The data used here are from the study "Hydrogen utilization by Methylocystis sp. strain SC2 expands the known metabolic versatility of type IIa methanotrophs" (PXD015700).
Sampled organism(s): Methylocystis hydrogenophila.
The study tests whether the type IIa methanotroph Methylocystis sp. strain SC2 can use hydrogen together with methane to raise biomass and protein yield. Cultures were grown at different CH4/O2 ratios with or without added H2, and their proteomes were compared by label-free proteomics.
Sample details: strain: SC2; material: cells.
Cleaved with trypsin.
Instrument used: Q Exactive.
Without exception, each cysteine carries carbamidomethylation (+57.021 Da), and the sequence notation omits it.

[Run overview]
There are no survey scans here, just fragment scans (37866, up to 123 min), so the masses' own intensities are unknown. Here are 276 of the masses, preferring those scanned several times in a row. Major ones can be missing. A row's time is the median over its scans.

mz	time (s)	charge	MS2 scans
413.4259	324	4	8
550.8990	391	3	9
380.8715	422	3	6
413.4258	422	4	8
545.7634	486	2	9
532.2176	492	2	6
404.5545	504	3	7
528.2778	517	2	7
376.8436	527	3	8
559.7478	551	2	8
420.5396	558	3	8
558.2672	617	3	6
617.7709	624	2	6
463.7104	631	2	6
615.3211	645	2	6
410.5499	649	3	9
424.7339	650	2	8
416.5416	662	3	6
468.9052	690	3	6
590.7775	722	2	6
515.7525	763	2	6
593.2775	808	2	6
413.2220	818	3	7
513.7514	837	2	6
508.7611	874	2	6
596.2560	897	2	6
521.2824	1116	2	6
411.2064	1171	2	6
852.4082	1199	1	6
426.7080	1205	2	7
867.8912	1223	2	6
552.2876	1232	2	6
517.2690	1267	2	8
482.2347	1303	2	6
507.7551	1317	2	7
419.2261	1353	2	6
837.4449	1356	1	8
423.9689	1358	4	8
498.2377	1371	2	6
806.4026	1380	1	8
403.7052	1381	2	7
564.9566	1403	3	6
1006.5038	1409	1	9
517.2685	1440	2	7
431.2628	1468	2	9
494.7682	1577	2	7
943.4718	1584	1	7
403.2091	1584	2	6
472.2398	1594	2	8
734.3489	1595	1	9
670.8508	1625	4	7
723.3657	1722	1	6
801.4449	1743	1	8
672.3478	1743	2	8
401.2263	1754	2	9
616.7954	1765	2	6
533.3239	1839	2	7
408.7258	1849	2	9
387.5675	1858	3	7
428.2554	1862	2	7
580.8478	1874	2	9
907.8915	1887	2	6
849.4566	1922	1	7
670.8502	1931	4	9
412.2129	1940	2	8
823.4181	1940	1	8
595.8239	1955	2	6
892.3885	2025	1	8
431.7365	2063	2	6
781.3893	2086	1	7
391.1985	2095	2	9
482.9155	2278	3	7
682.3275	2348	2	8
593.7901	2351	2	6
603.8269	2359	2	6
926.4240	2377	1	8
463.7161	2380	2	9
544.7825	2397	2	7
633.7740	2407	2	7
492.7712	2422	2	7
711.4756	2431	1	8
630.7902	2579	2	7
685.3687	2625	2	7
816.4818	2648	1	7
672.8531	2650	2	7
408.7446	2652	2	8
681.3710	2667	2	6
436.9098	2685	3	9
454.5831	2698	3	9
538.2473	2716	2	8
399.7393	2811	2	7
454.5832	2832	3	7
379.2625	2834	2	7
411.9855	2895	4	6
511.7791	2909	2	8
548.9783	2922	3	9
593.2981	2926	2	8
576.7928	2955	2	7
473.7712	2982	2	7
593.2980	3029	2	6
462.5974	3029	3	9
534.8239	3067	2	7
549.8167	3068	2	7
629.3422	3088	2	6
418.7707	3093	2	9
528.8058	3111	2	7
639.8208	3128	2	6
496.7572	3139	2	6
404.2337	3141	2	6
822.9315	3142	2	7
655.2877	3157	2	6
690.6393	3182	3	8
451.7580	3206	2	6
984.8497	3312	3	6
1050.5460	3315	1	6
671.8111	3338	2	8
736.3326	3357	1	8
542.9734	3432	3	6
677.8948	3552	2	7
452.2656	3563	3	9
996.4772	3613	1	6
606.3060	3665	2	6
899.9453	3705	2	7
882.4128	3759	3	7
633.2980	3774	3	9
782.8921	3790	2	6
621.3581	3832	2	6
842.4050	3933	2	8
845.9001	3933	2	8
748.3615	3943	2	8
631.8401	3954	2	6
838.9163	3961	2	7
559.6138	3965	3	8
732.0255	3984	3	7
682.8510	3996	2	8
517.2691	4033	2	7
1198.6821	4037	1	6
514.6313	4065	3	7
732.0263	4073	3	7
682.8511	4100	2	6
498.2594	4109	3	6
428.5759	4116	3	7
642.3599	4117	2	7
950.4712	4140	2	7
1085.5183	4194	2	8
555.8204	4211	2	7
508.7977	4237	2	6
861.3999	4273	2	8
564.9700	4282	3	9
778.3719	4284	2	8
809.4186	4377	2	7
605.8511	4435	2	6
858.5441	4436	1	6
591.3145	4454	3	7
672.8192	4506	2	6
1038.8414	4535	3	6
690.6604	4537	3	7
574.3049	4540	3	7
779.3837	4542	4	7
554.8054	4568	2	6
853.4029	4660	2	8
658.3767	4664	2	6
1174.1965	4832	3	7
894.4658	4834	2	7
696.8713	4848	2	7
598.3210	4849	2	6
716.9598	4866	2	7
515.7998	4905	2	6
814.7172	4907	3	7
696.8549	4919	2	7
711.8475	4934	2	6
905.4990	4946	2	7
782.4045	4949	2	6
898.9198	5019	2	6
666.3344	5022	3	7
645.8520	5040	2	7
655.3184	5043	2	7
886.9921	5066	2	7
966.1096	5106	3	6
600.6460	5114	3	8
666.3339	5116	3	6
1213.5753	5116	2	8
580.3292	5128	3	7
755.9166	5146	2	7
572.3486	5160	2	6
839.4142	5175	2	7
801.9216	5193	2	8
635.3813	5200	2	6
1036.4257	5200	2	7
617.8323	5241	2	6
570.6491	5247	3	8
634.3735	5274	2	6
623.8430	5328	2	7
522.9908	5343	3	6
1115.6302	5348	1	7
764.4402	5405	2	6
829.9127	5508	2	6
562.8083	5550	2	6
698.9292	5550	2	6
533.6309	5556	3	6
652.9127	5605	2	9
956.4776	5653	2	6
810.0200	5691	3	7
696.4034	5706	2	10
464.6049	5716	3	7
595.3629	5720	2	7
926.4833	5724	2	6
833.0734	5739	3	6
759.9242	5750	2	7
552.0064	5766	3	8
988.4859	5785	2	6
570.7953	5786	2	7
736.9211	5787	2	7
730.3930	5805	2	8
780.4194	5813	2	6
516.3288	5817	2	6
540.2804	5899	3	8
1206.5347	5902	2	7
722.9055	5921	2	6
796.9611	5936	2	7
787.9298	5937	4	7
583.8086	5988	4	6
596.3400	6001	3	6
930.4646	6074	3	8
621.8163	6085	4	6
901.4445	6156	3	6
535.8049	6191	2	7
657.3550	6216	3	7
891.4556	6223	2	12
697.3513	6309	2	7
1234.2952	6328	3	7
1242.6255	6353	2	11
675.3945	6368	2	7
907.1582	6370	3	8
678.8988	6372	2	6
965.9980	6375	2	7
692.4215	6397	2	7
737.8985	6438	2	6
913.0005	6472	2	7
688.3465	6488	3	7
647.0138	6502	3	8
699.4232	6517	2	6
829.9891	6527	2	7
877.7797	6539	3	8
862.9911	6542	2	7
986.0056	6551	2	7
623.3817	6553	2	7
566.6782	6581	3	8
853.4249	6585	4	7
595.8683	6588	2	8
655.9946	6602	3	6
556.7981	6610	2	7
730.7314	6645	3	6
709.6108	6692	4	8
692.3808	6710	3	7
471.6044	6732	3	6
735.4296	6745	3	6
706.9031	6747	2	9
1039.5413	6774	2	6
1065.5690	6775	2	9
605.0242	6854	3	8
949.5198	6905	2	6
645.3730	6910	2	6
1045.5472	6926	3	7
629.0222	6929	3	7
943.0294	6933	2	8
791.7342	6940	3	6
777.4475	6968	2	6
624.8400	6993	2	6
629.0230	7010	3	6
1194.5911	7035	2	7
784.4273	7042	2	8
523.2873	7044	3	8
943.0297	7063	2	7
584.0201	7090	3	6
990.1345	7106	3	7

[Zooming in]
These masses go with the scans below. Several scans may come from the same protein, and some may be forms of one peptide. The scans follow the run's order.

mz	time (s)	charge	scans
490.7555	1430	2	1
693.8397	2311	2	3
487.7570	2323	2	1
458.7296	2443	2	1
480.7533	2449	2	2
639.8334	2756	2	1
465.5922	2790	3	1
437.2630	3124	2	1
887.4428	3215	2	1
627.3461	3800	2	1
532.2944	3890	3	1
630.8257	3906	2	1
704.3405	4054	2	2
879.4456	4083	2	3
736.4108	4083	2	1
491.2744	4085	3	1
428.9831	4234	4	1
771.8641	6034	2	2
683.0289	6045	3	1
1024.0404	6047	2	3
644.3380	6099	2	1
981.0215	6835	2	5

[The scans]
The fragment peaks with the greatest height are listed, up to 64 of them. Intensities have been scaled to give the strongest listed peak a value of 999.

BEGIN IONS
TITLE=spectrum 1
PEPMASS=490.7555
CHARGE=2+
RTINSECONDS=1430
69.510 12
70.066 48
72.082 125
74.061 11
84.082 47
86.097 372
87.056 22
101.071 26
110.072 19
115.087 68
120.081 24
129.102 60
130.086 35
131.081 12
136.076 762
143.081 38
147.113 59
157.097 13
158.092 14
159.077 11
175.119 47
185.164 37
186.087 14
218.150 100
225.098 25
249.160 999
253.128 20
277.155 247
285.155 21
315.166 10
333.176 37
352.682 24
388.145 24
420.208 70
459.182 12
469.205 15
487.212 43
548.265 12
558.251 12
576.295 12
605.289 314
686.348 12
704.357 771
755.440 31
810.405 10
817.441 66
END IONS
Peptide call: YIVGQSDAK
Chance of being right: 99%
Fragment assignments: 72.082 imm V, 84.082 imm K-NH3, 86.097 imm L/I, 101.071 imm Q, 129.102 y1-H2O, 130.086 y1-NH3, 136.076 imm Y, 147.113 y1, 157.097 internal VG, 158.092 internal GQ-CO, 186.087 internal GQ, 218.150 y2, 249.160 a2, 277.155 b2, 285.155 internal VGQ, 315.166 y3-H2O, 333.176 y3, 352.682 y7 2+, 388.145 internal GQSD, 420.208 y4, 548.265 y5, 605.289 y6, 686.348 y7-H2O, 704.357 y7, 817.441 y8

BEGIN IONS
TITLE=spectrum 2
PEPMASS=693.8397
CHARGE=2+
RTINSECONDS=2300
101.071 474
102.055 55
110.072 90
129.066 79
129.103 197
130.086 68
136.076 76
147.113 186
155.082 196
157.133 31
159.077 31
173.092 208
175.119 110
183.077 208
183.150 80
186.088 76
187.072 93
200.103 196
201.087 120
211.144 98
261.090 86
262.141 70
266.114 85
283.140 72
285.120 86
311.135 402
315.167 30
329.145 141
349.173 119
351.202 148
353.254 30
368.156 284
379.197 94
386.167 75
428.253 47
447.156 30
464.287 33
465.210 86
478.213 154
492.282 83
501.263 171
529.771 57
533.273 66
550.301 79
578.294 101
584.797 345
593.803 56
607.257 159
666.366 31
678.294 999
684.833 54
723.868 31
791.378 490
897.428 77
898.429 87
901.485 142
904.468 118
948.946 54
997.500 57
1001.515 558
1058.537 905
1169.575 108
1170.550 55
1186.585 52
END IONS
Peptide call: EAQGPLIAEESDK
Chance of being right: 99%
Fragment assignments: 101.071 imm Q, 102.055 a1, 129.103 y1-H2O, 130.086 y1-NH3, 147.113 y1, 155.082 internal GP, 173.092 a2, 183.077 b2-H2O, 183.150 internal PL-CO, 186.088 internal QG, 200.103 internal AQ, 201.087 b2, 211.144 internal PL, 262.141 y2, 283.140 internal QGP, 311.135 b3-H2O, 329.145 b3, 349.173 y3, 368.156 b4-H2O, 386.167 b4, 465.210 b5-H2O, 478.213 y4, 501.263 y9 2+, 529.771 y10 2+, 578.294 b6-H2O, 584.797 y11-H2O 2+, 593.803 y11 2+, 607.257 y5, 678.294 y6, 684.833 prec-H2O 2+, 791.378 y7, 904.468 y8, 1001.515 y9, 1058.537 y10, 1169.575 y11-NH3, 1186.585 y11

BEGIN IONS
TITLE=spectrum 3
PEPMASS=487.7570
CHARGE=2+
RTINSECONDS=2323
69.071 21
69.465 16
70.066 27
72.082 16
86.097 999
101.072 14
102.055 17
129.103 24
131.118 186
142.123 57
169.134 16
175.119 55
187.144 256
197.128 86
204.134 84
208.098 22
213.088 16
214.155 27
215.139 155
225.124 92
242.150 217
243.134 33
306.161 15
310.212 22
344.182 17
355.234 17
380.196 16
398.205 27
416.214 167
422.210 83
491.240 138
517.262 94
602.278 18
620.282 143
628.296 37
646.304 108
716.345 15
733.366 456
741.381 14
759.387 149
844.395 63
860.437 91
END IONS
Peptide call: LQLEGQMR
Chance of being right: 99%
Fragment assignments: 86.097 imm L/I, 101.072 imm Q, 102.055 imm E, 175.119 y1, 214.155 a2, 225.124 b2-NH3, 242.150 b2, 243.134 internal LE, 306.161 y2, 355.234 b3, 422.210 y7-H2O 2+, 491.240 y4, 620.282 y5, 716.345 y6-NH3, 733.366 y6, 844.395 y7-NH3
Looks chimeric with: ITIETPDGK/2 at m/z 487.26, with 204.134 y2, 215.139 b2, 416.214 y4, 517.262 y5, 646.304 y6, 759.387 y7, 860.437 y8

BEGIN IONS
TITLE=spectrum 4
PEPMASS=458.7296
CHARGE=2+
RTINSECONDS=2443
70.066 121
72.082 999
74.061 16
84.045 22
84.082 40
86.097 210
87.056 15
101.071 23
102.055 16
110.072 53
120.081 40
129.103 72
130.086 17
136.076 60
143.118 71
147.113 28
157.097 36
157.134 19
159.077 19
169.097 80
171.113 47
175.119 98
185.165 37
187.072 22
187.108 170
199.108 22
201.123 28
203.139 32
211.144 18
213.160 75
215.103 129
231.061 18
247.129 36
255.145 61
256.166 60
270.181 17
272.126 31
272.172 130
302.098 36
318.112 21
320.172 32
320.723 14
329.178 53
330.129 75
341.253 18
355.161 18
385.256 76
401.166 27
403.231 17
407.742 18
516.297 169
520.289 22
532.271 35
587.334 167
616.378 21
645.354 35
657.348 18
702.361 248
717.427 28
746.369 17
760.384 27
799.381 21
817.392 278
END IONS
Peptide call: VDDAMIPR
Chance of being right: 99%
Fragment assignments: 70.066 imm P, 72.082 imm V, 86.097 imm L/I, 159.077 internal DA-CO, 175.119 y1, 187.072 internal DA, 187.108 a2, 211.144 internal IP, 215.103 b2, 231.061 internal DD, 255.145 y2-NH3, 272.172 y2, 302.098 internal DDA, 318.112 internal DAM, 330.129 b3, 385.256 y3, 401.166 b4, 516.297 y4, 587.334 y5, 702.361 y6, 799.381 y7-H2O, 817.392 y7

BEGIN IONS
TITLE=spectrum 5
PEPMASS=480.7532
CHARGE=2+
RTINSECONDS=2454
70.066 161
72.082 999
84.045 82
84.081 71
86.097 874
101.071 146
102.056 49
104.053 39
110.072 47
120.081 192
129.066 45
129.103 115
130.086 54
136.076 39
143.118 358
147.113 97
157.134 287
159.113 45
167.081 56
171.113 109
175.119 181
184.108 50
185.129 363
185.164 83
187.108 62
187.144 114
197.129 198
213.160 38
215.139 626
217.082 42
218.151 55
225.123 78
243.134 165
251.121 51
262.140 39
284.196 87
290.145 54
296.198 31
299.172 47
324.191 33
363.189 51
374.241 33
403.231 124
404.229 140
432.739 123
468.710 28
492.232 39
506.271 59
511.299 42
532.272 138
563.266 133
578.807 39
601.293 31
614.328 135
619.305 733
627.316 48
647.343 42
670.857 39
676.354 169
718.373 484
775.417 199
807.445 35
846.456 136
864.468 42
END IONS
Peptide call: EIVSELDR
Chance of being right: 99%
Fragment assignments: 72.082 imm V, 84.045 imm E-H2O, 86.097 imm L/I, 102.056 a1, 159.113 internal VS-CO, 175.119 y1, 185.164 internal IV-CO, 187.108 internal VS, 213.160 internal IV, 215.139 a2, 217.082 internal SE, 225.123 b2-H2O, 243.134 b2, 290.145 y2, 324.191 b3-H2O, 403.231 y3, 532.272 y4, 601.293 y5-H2O, 619.305 y5, 718.373 y6
Looks chimeric with: IAVLAETDK/2 at m/z 480.27, with 147.113 y1, 185.129 b2, 262.140 y2, 284.196 b3, 363.189 y3, 492.232 y4, 563.266 y5, 676.354 y6, 775.417 y7, 846.456 y8

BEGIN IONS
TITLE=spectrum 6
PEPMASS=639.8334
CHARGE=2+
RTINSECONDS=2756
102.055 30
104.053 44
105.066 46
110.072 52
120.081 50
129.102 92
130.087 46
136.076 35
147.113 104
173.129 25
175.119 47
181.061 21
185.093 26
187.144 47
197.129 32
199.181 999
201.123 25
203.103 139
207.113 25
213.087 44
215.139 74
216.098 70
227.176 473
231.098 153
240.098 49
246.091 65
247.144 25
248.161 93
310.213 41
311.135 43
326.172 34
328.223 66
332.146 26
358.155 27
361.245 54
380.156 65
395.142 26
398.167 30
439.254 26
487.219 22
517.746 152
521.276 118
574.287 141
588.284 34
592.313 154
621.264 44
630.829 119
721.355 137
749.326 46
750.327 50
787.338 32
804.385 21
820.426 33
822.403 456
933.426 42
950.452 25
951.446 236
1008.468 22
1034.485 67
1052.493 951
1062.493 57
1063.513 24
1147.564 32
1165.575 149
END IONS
Peptide call: ILTETEACLTK
Chance of being right: 99%
Fragment assignments: 102.055 imm E, 129.102 y1-H2O, 130.087 y1-NH3, 147.113 y1, 187.144 internal LT-CO, 197.129 internal LT-H2O, 199.181 a2, 203.103 internal TE-CO, 213.087 internal TE-H2O, 215.139 internal LT, 227.176 b2, 231.098 internal TE, 248.161 y2, 310.213 b3-H2O, 328.223 b3, 332.146 internal TET, 361.245 y3, 439.254 b4-H2O, 517.746 y9-H2O 2+, 521.276 y4, 574.287 y10-H2O 2+, 592.313 y5, 630.829 prec-H2O 2+, 721.355 y6, 804.385 y7-H2O, 822.403 y7, 951.446 y8, 1034.485 y9-H2O, 1052.493 y9, 1147.564 y10-H2O, 1165.575 y10

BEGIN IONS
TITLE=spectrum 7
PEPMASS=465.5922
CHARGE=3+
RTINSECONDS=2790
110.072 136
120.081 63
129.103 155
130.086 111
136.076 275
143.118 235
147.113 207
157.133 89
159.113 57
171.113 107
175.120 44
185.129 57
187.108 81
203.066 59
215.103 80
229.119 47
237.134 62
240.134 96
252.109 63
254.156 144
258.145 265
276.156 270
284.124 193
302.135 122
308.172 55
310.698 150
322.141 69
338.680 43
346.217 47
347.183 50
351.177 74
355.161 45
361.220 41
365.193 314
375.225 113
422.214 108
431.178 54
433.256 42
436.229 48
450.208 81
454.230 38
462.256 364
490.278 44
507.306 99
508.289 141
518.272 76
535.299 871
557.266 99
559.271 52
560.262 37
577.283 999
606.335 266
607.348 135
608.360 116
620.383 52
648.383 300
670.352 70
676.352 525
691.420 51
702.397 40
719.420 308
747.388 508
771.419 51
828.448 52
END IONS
Peptide call: LNHVAIAVDSVEK
Chance of being right: 99%
Fragment assignments: 110.072 imm H, 129.103 y1-H2O, 130.086 y1-NH3, 143.118 internal VA-CO, 147.113 y1, 157.133 internal AI-CO, 159.113 internal SV-CO, 171.113 internal VA, 185.129 internal AI, 187.108 internal SV, 203.066 internal DS, 215.103 internal VD, 229.119 internal VE, 237.134 internal HV, 252.109 internal NH, 258.145 y2-H2O, 276.156 y2, 284.124 internal VDS-H2O, 302.135 internal VDS, 308.172 internal HVA, 338.680 y6 2+, 347.183 b3-H2O, 351.177 internal NHV, 365.193 b3, 375.225 y3, 422.214 internal NHVA, 431.178 internal DSVE, 462.256 y4, 507.306 a5, 518.272 b5-NH3, 535.299 b5, 559.271 y5-H2O, 560.262 y5-NH3, 577.283 y5, 648.383 b6, 676.352 y6, 702.397 b7-NH3, 719.420 b7, 747.388 y7

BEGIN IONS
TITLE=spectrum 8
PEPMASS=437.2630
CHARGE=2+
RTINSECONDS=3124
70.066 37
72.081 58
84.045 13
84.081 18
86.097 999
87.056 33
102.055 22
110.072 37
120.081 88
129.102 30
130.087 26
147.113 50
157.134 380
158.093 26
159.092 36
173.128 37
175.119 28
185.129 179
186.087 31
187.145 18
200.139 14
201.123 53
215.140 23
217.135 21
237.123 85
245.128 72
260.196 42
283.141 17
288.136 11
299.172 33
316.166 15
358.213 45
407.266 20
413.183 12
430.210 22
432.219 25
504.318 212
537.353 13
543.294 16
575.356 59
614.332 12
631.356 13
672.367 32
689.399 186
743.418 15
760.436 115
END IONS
Peptide call: LANAPFLK
Chance of being right: 50%
Alternative assignments: LANAPFIK (prob. 50%)
Mass alone cannot separate the I and L versions.
Fragment assignments, taking the likeliest candidate: 70.066 imm P, 84.081 imm K-NH3, 86.097 imm L/I, 87.056 imm N, 120.081 imm F, 129.102 y1-H2O, 130.087 y1-NH3, 147.113 y1, 157.134 a2, 158.093 internal AN-CO, 185.129 b2, 186.087 internal AN, 217.135 internal PF-CO, 245.128 internal PF, 260.196 y2, 283.141 internal NAP, 299.172 b3, 316.166 internal APF, 358.213 internal PFL, 407.266 y3, 430.210 internal NAPF, 504.318 y4, 575.356 y5, 614.332 b6, 672.367 y6-NH3, 689.399 y6, 760.436 y7

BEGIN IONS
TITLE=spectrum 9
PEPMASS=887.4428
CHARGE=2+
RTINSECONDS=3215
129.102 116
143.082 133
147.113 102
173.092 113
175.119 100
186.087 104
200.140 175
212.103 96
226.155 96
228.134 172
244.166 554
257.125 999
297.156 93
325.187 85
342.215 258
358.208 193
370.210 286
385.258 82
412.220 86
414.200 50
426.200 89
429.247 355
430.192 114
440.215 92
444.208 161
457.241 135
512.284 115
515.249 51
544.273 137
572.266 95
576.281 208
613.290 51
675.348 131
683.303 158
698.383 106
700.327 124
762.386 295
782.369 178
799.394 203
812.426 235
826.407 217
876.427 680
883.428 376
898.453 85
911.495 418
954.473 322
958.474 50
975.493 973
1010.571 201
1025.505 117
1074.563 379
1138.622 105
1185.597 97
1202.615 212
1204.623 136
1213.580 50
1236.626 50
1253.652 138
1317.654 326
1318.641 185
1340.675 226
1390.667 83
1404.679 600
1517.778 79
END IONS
Peptide call: AANLSDQVVNSVM[Oxidation]ANPK
Chance of being right: 99%
Fragment assignments: 129.102 y1-H2O, 143.082 b2, 147.113 y1, 186.087 internal AN, 200.140 internal NL-CO, 212.103 internal NP, 226.155 y2-H2O, 228.134 internal NL, 244.166 y2, 257.125 b3, 342.215 a4, 358.208 y3, 370.210 b4, 412.220 y4-NH3, 429.247 y4, 430.192 internal NLSD, 440.215 b5-NH3, 444.208 internal LSDQ, 457.241 b5, 512.284 y5-CH4SO, 544.273 a6, 572.266 b6, 576.281 y5, 675.348 y6, 683.303 b7-NH3, 698.383 y7-CH4SO, 700.327 b7, 762.386 y7, 782.369 b8-NH3, 799.394 b8, 812.426 y8-CH4SO, 876.427 y8, 911.495 y9-CH4SO, 958.474 y9-NH3, 975.493 y9, 1074.563 y10, 1138.622 y11-CH4SO, 1185.597 y11-NH3, 1202.615 y11, 1253.652 y12-CH4SO, 1317.654 y12, 1340.675 y13-CH4SO, 1404.679 y13, 1517.778 y14

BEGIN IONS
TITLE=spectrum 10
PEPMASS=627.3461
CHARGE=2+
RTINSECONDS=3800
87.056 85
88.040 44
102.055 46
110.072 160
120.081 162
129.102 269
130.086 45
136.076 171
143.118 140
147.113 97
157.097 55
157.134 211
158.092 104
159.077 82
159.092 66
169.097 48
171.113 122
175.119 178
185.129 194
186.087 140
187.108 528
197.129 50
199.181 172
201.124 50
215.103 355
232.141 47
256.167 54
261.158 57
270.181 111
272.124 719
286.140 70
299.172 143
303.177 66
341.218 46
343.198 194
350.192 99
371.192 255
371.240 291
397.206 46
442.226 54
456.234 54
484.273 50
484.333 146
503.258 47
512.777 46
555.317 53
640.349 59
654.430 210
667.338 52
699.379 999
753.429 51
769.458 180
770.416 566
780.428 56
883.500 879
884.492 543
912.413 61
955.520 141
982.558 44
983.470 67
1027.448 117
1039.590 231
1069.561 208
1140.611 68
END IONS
Peptide call: LANADDGLLPVR
Chance of being right: 99%
Fragment assignments: 87.056 imm N, 88.040 imm D, 157.134 a2, 158.092 y1-NH3, 175.119 y1, 185.129 b2, 286.140 internal DGL, 299.172 b3, 371.240 y3, 654.430 y6, 769.458 y7, 884.492 y8, 955.520 y9, 1069.561 y10, 1140.611 y11

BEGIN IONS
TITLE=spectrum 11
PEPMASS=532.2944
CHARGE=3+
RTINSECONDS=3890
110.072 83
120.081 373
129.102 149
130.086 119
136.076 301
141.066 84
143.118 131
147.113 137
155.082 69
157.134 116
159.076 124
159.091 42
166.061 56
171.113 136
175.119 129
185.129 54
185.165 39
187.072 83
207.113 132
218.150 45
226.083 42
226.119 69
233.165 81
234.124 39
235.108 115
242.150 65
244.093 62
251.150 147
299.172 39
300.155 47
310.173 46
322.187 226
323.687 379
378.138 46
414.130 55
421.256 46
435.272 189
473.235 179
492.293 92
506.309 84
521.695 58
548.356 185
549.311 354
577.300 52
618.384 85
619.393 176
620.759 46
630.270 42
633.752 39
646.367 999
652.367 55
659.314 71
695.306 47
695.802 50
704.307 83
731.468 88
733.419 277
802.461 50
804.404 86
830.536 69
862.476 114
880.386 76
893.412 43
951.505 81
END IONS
Peptide call: IHAILANESPGAVFR
Chance of being right: 99%
Fragment assignments: 110.072 imm H, 120.081 imm F, 143.118 internal AV-CO, 155.082 internal PG, 157.134 internal AI-CO, 171.113 internal AV, 175.119 y1, 185.129 internal AI, 226.083 internal NE-H2O, 226.119 internal PGA, 244.093 internal NE, 251.150 b2, 299.172 internal LAN, 322.187 b3, 323.687 y6 2+, 421.256 y3, 435.272 b4, 492.293 y4, 548.356 b5, 549.311 y5, 619.393 b6, 646.367 y6, 862.476 b8

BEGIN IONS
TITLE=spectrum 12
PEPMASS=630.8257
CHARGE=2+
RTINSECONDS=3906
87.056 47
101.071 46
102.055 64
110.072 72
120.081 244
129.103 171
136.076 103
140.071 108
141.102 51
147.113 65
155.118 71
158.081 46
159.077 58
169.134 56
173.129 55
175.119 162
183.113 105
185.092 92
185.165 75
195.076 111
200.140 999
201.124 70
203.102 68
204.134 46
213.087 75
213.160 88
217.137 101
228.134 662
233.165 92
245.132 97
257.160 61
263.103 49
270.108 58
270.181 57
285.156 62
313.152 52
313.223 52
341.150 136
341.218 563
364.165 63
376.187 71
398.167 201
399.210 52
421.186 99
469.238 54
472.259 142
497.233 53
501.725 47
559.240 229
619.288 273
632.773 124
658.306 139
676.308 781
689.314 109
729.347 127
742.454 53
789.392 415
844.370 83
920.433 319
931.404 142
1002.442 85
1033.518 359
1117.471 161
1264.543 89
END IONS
Peptide call: NILMIGPTGCGK
Chance of being right: 99%
Fragment assignments: 87.056 a1, 129.103 y1-H2O, 147.113 y1, 159.077 internal TG, 200.140 a2, 204.134 y2, 217.137 internal LM-CO, 228.134 b2, 245.132 internal LM, 313.152 internal GPTG, 313.223 a3, 341.218 b3, 364.165 y3, 421.186 y4, 472.259 b4, 619.288 y6, 676.308 y7, 789.392 y8, 920.433 y9, 1033.518 y10

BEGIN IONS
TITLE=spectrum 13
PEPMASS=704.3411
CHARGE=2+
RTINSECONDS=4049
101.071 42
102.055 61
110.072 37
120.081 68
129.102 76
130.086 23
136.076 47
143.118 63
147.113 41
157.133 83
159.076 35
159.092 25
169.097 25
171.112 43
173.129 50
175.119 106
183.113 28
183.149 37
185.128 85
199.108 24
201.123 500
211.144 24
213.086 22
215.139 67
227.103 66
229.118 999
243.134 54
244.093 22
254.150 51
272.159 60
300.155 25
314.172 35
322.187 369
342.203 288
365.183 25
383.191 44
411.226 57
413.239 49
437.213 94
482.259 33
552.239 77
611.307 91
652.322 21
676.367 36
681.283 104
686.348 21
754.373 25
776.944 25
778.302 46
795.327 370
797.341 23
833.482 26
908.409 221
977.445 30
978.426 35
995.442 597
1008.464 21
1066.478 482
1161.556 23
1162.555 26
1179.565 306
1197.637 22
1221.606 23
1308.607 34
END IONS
Peptide call: VELASLNEDDFR
Chance of being right: 99%
Fragment assignments: 102.055 imm E, 120.081 imm F, 157.133 internal LA-CO, 159.076 internal AS, 175.119 y1, 185.128 internal LA, 201.123 a2, 215.139 internal EL-CO, 229.118 b2, 243.134 internal EL, 244.093 internal NE, 254.150 internal LAS-H2O, 272.159 internal LAS, 314.172 internal ELA, 322.187 y2, 342.203 b3, 413.239 b4, 437.213 y3, 482.259 b5-H2O, 552.239 y4, 681.283 y5, 778.302 y6-NH3, 795.327 y6, 908.409 y7, 995.442 y8, 1066.478 y9, 1161.556 y10-H2O, 1162.555 y10-H2O 13C, 1179.565 y10, 1308.607 y11

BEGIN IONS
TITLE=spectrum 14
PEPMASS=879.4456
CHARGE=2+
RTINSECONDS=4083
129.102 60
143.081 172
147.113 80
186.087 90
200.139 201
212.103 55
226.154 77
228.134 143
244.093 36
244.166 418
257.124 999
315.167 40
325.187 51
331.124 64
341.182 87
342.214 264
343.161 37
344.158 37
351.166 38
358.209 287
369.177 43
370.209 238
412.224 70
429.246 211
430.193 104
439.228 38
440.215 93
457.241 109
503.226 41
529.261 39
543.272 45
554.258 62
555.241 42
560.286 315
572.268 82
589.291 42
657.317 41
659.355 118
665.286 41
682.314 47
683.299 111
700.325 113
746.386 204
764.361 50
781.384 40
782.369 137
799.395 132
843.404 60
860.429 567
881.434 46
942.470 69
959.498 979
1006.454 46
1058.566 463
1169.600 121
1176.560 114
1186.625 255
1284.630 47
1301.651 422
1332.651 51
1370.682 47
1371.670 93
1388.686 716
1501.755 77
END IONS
Compared with scan 9, this peptide measures about 15.99 Da lighter. Shared peaks include that scan's b5, b6, b7, b8, y1, y2, y3 and y4. Moved by the same mass: scan 9's y5 to 560.286, y6 to 659.355, y7 to 746.386, y8 to 860.429, y9 to 959.498.
Peptide call: AANLSDQVVNSVMANPK
Chance of being right: 99%
Fragment assignments: 129.102 y1-H2O, 143.081 b2, 147.113 y1, 186.087 internal AN, 200.139 internal NL-CO, 212.103 internal NP, 226.154 y2-H2O, 228.134 internal NL, 244.093 internal DQ, 244.166 y2, 257.124 b3, 315.167 internal NLS, 331.124 internal SDQ, 341.182 y3-NH3, 342.214 a4, 343.161 internal DQV, 358.209 y3, 370.209 b4, 412.224 y4-NH3, 429.246 y4, 430.193 internal NLSD, 439.228 b5-H2O, 440.215 b5-NH3, 457.241 b5, 554.258 b6-H2O, 555.241 b6-NH3, 560.286 y5, 572.268 b6, 659.355 y6, 682.314 b7-H2O, 683.299 b7-NH3, 700.325 b7, 746.386 y7, 781.384 b8-H2O, 782.369 b8-NH3, 799.395 b8, 843.404 y8-NH3, 860.429 y8, 881.434 b9-NH3, 942.470 y9-NH3, 959.498 y9, 1058.566 y10, 1169.600 y11-NH3, 1186.625 y11, 1284.630 y12-NH3, 1301.651 y12, 1370.682 y13-H2O, 1388.686 y13, 1501.755 y14

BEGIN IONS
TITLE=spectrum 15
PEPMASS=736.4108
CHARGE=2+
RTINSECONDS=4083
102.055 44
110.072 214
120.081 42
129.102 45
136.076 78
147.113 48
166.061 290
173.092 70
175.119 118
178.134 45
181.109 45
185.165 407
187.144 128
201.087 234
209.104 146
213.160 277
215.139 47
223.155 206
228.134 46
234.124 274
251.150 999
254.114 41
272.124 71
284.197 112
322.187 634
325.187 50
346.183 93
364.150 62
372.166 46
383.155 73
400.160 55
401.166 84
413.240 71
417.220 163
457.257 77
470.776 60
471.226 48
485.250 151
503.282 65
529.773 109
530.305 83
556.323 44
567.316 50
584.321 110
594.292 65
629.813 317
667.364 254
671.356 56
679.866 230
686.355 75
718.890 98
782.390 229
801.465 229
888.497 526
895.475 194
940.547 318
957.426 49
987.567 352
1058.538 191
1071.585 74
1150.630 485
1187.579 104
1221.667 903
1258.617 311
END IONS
Peptide call: LHAYVSPSLVVMR
Chance of being right: 99%
Fragment assignments: 110.072 imm H, 136.076 imm Y, 175.119 y1, 181.109 internal HA-CO, 209.104 internal HA, 223.155 a2, 251.150 b2, 254.114 internal SPS-H2O, 272.124 internal SPS, 322.187 b3, 372.166 internal HAY, 457.257 a4, 485.250 b4, 556.323 a5, 584.321 b5, 671.356 b6, 679.866 y12 2+, 801.465 y7, 888.497 y8, 987.567 y9, 1150.630 y10, 1221.667 y11
Looks chimeric with: VIAEYLDHLAGGGR/2 at m/z 735.89, with 213.160 b2, 284.197 b3, 346.183 y4, 413.240 b4, 417.220 y5, 530.305 y6, 667.364 y7, 782.390 y8, 895.475 y9, 1058.538 y10, 1187.579 y11, 1258.617 y12

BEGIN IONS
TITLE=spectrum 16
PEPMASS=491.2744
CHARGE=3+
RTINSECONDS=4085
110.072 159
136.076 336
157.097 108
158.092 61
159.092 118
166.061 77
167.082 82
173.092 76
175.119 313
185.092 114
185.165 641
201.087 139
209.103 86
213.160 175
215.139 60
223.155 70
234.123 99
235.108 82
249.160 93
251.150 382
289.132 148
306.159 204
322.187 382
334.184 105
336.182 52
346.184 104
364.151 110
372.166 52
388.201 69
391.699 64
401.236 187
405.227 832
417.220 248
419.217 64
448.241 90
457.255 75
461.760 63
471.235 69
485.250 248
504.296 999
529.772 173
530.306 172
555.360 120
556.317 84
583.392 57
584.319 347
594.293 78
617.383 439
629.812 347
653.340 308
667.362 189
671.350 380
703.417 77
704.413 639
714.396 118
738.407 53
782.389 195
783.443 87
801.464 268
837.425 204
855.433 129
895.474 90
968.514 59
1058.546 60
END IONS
The same neutral mass as scan 15, at another charge and at about the same time. The peaks in common include scan 15's b2, b3, b4, b5, b6, y1 and y7.
Peptide call: LHAYVSPSLVVMR
Chance of being right: 99%
Fragment assignments: 110.072 imm H, 136.076 imm Y, 157.097 internal SP-CO, 158.092 y1-NH3, 167.082 internal SP-H2O, 175.119 y1, 185.092 internal SP, 185.165 internal LV-CO, 209.103 internal HA, 213.160 internal LV, 223.155 a2, 234.123 b4-H2O 2+, 235.108 internal AY, 251.150 b2, 289.132 y2-NH3, 306.159 y2, 322.187 b3, 336.182 b6 2+, 372.166 internal HAY, 388.201 y3-NH3, 401.236 y7 2+, 405.227 y3, 419.217 b8-H2O 2+, 457.255 a4, 471.235 internal HAYV, 485.250 b4, 504.296 y4, 584.319 b5, 617.383 y5, 653.340 b6-H2O, 671.350 b6, 704.413 y6, 801.464 y7, 837.425 b8-H2O, 855.433 b8, 968.514 b9

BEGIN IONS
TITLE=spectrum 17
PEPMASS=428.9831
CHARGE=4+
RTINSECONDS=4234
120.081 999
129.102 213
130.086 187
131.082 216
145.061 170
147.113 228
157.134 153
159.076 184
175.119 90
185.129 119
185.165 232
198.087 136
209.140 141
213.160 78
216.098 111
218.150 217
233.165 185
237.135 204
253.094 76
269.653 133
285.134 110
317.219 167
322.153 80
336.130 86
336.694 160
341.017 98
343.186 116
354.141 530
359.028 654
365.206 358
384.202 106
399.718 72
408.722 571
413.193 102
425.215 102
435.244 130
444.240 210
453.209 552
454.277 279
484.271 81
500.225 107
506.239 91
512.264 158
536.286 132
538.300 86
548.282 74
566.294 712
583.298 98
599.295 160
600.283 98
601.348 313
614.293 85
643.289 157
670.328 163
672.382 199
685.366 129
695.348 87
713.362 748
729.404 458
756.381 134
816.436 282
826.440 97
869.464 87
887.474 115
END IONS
Peptide call: TDHVLFIASGAFHVAK
Chance of being right: 99%
Fragment assignments: 120.081 imm F, 129.102 y1-H2O, 130.086 y1-NH3, 131.082 internal AS-CO, 145.061 internal SG, 147.113 y1, 157.134 internal IA-CO, 159.076 internal AS, 185.129 internal IA, 185.165 internal VL-CO, 198.087 internal ASG-H2O, 209.140 internal HV-CO, 213.160 internal VL, 216.098 internal ASG, 218.150 y2, 237.135 internal HV, 253.094 internal DH, 285.134 internal FH, 317.219 y3, 336.130 b3-H2O, 336.694 y6 2+, 354.141 b3, 365.206 y7 2+, 384.202 internal FHV, 399.718 y8-H2O 2+, 408.722 y8 2+, 413.193 internal GAFH, 425.215 a4, 444.240 y9 2+, 453.209 b4, 454.277 y4, 512.264 b10-H2O 2+, 538.300 a5, 548.282 b5-H2O, 566.294 b5, 601.348 y5, 672.382 y6, 685.366 a6, 695.348 b6-H2O, 713.362 b6, 729.404 y7, 816.436 y8, 826.440 b7, 869.464 y9-H2O, 887.474 y9

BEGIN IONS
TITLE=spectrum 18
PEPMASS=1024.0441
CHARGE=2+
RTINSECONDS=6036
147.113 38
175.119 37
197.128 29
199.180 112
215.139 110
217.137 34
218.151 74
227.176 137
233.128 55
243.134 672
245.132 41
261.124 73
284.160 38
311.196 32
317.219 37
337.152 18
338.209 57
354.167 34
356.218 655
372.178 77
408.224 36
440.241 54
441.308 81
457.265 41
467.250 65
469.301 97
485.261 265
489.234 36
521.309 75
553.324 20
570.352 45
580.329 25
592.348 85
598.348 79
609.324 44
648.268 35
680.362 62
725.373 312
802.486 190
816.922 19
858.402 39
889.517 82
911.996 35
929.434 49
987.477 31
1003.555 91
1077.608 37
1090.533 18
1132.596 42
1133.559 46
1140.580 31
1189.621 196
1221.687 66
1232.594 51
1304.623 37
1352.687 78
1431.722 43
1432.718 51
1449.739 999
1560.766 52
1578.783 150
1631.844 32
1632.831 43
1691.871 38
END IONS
Peptide call: IELLEPYGENSPIAGFVAK
Chance of being right: 99%
Fragment assignments: 147.113 y1, 199.180 internal LL-CO, 215.139 a2, 218.151 y2, 227.176 internal LL, 233.128 internal PY-CO, 243.134 b2, 261.124 internal PY, 317.219 y3, 338.209 b3-H2O, 356.218 b3, 441.308 a4, 469.301 b4, 485.261 internal ELLE, 521.309 y5, 570.352 a5, 580.329 b5-H2O, 592.348 y6, 598.348 b5, 648.268 internal PYGENS, 725.373 y14 2+, 802.486 y8, 889.517 y9, 1003.555 y10, 1132.596 y11, 1189.621 y12, 1352.687 y13, 1431.722 y14-H2O, 1432.718 y14-NH3, 1449.739 y14, 1560.766 y15-H2O, 1578.783 y15, 1691.871 y16

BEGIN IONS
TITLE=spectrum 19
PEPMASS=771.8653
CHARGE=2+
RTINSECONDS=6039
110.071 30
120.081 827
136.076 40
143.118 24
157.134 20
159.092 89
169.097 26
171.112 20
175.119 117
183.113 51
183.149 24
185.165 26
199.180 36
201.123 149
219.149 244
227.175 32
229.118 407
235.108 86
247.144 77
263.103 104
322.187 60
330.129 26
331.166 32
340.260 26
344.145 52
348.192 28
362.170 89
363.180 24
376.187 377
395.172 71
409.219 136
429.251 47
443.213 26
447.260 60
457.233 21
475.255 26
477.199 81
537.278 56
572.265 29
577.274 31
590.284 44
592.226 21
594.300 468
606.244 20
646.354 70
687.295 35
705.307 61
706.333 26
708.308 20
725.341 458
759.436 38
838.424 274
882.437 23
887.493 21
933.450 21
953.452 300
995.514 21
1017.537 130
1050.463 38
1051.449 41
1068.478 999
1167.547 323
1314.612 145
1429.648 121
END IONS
Peptide call: IDFVDDLMGQSFR
Chance of being right: 99%
Fragment assignments: 120.081 imm F, 175.119 y1, 201.123 a2, 219.149 internal FV-CO, 229.118 b2, 235.108 internal SF, 247.144 internal FV, 263.103 internal DF, 322.187 y2, 330.129 internal VDD, 344.145 internal DDL, 348.192 a3, 362.170 internal DFV, 376.187 b3, 409.219 y3, 443.213 internal VDDL, 447.260 a4, 475.255 b4, 477.199 internal DFVD, 537.278 y4, 577.274 y5-NH3, 590.284 b5, 594.300 y5, 687.295 b6-H2O, 705.307 b6, 708.308 y6-NH3, 725.341 y6, 838.424 y7, 953.452 y8, 1050.463 y9-H2O, 1051.449 y9-NH3, 1068.478 y9, 1167.547 y10, 1314.612 y11, 1429.648 y12

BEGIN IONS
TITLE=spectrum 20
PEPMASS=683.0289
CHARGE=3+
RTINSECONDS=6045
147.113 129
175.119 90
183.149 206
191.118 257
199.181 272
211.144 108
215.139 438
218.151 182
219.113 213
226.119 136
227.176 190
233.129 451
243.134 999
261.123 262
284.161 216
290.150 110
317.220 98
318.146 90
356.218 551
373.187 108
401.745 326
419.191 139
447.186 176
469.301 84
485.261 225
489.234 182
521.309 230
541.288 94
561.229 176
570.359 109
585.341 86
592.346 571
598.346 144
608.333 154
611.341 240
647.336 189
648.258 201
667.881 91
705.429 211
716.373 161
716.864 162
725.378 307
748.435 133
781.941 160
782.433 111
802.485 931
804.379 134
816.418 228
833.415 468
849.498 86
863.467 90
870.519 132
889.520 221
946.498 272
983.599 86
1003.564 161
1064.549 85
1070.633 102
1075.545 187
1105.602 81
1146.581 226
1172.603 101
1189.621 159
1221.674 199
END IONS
Same neutral mass as scan 18, at another charge and at about the same time. The peaks in common include that scan's y3, y5, y6, y8, y9, y10, y12 and y14 2+.
Peptide call: IELLEPYGENSPIAGFVAK
Chance of being right: 99%
Fragment assignments: 147.113 y1, 183.149 internal PI-CO, 199.181 internal LL-CO, 211.144 internal PI, 215.139 a2, 218.151 y2, 227.176 internal LL, 233.129 internal PY-CO, 243.134 b2, 261.123 internal PY, 317.220 y3, 318.146 internal PYG, 356.218 b3, 401.745 y8 2+, 447.186 internal EPYG, 469.301 b4, 485.261 internal ELLE, 521.309 y5, 561.229 internal PYGEN, 585.341 internal PIAGFV, 592.346 y6, 598.346 b5, 705.429 y7, 716.373 y14-H2O 2+, 716.864 y14-NH3 2+, 725.378 y14 2+, 802.485 y8, 889.520 y9, 1003.564 y10, 1172.603 y12-NH3, 1189.621 y12

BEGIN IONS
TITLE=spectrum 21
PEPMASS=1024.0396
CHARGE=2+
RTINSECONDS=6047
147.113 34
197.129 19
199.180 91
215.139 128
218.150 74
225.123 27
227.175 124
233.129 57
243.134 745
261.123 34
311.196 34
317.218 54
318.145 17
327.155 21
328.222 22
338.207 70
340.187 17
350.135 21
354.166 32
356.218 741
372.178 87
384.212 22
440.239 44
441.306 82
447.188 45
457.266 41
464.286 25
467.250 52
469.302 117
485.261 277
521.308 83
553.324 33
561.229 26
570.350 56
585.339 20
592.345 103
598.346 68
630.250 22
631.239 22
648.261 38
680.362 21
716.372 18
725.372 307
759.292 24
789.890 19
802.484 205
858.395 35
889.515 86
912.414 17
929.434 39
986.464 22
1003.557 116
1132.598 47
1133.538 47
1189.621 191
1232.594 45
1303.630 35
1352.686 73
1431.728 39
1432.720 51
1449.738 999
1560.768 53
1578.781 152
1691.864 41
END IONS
The same neutral mass as scan 20, in a different charge state and at about the same time. Shared peaks include that scan's y3, y5, y6, y8, y9, y10, y12 and y14 2+.
Peptide call: IELLEPYGENSPIAGFVAK
Chance of being right: 99%
Fragment assignments: 147.113 y1, 199.180 internal LL-CO, 215.139 a2, 218.150 y2, 225.123 b2-H2O, 227.175 internal LL, 233.129 internal PY-CO, 243.134 b2, 261.123 internal PY, 317.218 y3, 318.145 internal PYG, 328.222 a3, 338.207 b3-H2O, 340.187 internal LEP, 350.135 internal YGE, 356.218 b3, 441.306 a4, 447.188 internal EPYG, 464.286 y4, 469.302 b4, 485.261 internal ELLE, 521.308 y5, 561.229 internal PYGEN, 570.350 a5, 585.339 internal PIAGFV, 592.345 y6, 598.346 b5, 648.261 internal PYGENS, 716.372 y14-H2O 2+, 725.372 y14 2+, 789.890 y15 2+, 802.484 y8, 889.515 y9, 1003.557 y10, 1132.598 y11, 1189.621 y12, 1352.686 y13, 1431.728 y14-H2O, 1432.720 y14-NH3, 1449.738 y14, 1560.768 y15-H2O, 1578.781 y15, 1691.864 y16

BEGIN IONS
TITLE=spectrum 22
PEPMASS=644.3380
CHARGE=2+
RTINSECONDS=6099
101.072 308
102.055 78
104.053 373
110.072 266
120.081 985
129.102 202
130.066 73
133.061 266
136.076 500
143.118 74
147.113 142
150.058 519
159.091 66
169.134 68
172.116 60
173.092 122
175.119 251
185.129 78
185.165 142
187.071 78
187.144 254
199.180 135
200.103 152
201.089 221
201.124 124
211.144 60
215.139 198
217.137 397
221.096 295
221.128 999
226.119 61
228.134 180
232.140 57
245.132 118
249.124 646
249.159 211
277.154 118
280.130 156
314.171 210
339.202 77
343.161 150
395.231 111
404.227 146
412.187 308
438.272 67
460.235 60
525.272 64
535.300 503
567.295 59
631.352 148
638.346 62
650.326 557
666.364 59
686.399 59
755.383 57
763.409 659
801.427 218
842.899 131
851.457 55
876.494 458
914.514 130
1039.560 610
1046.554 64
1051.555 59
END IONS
Peptide call: TFYLLDGFVGR
Chance of being right: 99%
Fragment assignments: 120.081 imm F, 136.076 imm Y, 175.119 y1, 221.128 a2, 232.140 y2, 249.124 b2, 249.159 internal YL-CO, 277.154 internal YL, 412.187 b3, 525.272 b4, 535.300 y5, 650.326 y6, 763.409 y7, 876.494 y8, 1039.560 y9

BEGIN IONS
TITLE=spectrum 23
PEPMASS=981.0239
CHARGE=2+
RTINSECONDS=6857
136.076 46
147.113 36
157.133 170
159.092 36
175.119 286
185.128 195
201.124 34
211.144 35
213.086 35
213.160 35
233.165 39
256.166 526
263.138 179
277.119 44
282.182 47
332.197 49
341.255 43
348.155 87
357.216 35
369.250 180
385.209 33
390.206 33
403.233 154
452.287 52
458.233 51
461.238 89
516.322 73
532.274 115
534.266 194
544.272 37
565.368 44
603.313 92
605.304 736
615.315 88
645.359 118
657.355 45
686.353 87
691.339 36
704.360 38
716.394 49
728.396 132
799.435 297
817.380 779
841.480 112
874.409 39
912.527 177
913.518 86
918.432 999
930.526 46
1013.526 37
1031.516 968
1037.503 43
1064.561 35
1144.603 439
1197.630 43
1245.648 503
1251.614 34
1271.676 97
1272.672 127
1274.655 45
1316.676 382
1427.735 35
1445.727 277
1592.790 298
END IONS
Peptide call: AIALFEATLITPDAPFDR
Chance of being right: 99%
Fragment assignments: 157.133 a2, 175.119 y1, 185.128 b2, 213.086 internal PD, 256.166 b3, 277.119 internal FE, 332.197 internal ALF, 341.255 a4, 348.155 internal FEA, 369.250 b4, 461.238 internal ALFE, 516.322 b5, 534.266 y4, 605.304 y5, 645.359 b6, 716.394 b7, 799.435 b8-H2O, 817.380 y7, 912.527 b9-H2O, 918.432 y8, 930.526 b9, 1031.516 y9, 1144.603 y10, 1245.648 y11, 1316.676 y12, 1445.727 y13, 1592.790 y14

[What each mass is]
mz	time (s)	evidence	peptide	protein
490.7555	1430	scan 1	YIVGQSDAK	hslU
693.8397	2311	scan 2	EAQGPLIAEESDK	hslU
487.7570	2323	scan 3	LQLEGQMR	hslU
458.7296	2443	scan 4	VDDAMIPR	HlyC/CorC family transporter (A0ABX6EED1)
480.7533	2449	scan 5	EIVSELDR	hslU
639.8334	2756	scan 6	ILTETEACLTK	hslU
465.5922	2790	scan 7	LNHVAIAVDSVEK	mce
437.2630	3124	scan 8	LANAPFLK (I or L uncertain)	hslU
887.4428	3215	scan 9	AANLSDQVVNSVM[Oxidation]ANPK	Cytochrome C peroxidase (A0A3G8M7I3)
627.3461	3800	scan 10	LANADDGLLPVR	DUF4159 domain-containing protein (A0ABX6EF96)
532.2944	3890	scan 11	IHAILANESPGAVFR	Iron-sulfur cluster assembly accessory protein (A0ABX6EFN7)
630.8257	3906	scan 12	NILMIGPTGCGK	hslU
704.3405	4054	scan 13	VELASLNEDDFR	hslU
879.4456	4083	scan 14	AANLSDQVVNSVMANPK	Cytochrome C peroxidase (A0A3G8M7I3)
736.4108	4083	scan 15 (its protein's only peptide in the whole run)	LHAYVSPSLVVMR	Hydrogenase accessory protein (A0A3G8M8P1) (rests on one peptide)
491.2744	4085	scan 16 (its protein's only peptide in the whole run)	LHAYVSPSLVVMR	Hydrogenase accessory protein (A0A3G8M8P1) (rests on one peptide)
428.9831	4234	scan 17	TDHVLFIASGAFHVAK	hslU
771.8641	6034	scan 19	IDFVDDLMGQSFR	Iron-sulfur cluster assembly accessory protein (A0ABX6EFN7)
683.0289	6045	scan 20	IELLEPYGENSPIAGFVAK	mce
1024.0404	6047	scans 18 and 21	IELLEPYGENSPIAGFVAK	mce
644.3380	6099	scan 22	TFYLLDGFVGR	DUF4159 domain-containing protein (A0ABX6EF96)
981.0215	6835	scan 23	AIALFEATLITPDAPFDR	Cytochrome C peroxidase (A0A3G8M7I3)

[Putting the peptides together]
- Scans 1, 2, 3, 5, 6, 8, 12, 13 and 17: 9 peptides of ATP-dependent protease ATPase subunit HslU (hslU, A0ABX6EKX8, Methylocystis rosea). These scans cover residues 8-24, 38-45, 52-63, 73-80, 211-223, 290-305, 321-332 and 334-344 of its 434 residues.
- Scans 7, 18, 20 and 21: 2 peptides of Methylmalonyl-CoA epimerase (mce, A0ABX6EIK7, Methylocystis rosea). These scans cover residues 5-17 and 53-71 of its 134 residues.
- Scans 9, 14 and 23: 2 peptides of Cytochrome C peroxidase (EHO51_15045, A0A3G8M7I3, Methylocystis rosea). These scans cover residues 119-135 and 192-209 of its 357 residues.
- Scans 10 and 22: 2 peptides of DUF4159 domain-containing protein (F7D13_00505, A0ABX6EF96, Methylocystis rosea). These scans cover residues 393-404 and 815-825 of its 923 residues.
- Scans 11 and 19: 2 peptides of Iron-sulfur cluster assembly accessory protein (F7D13_01280, A0ABX6EFN7, Methylocystis rosea). These scans cover residues 18-32 and 82-94 of its 112 residues.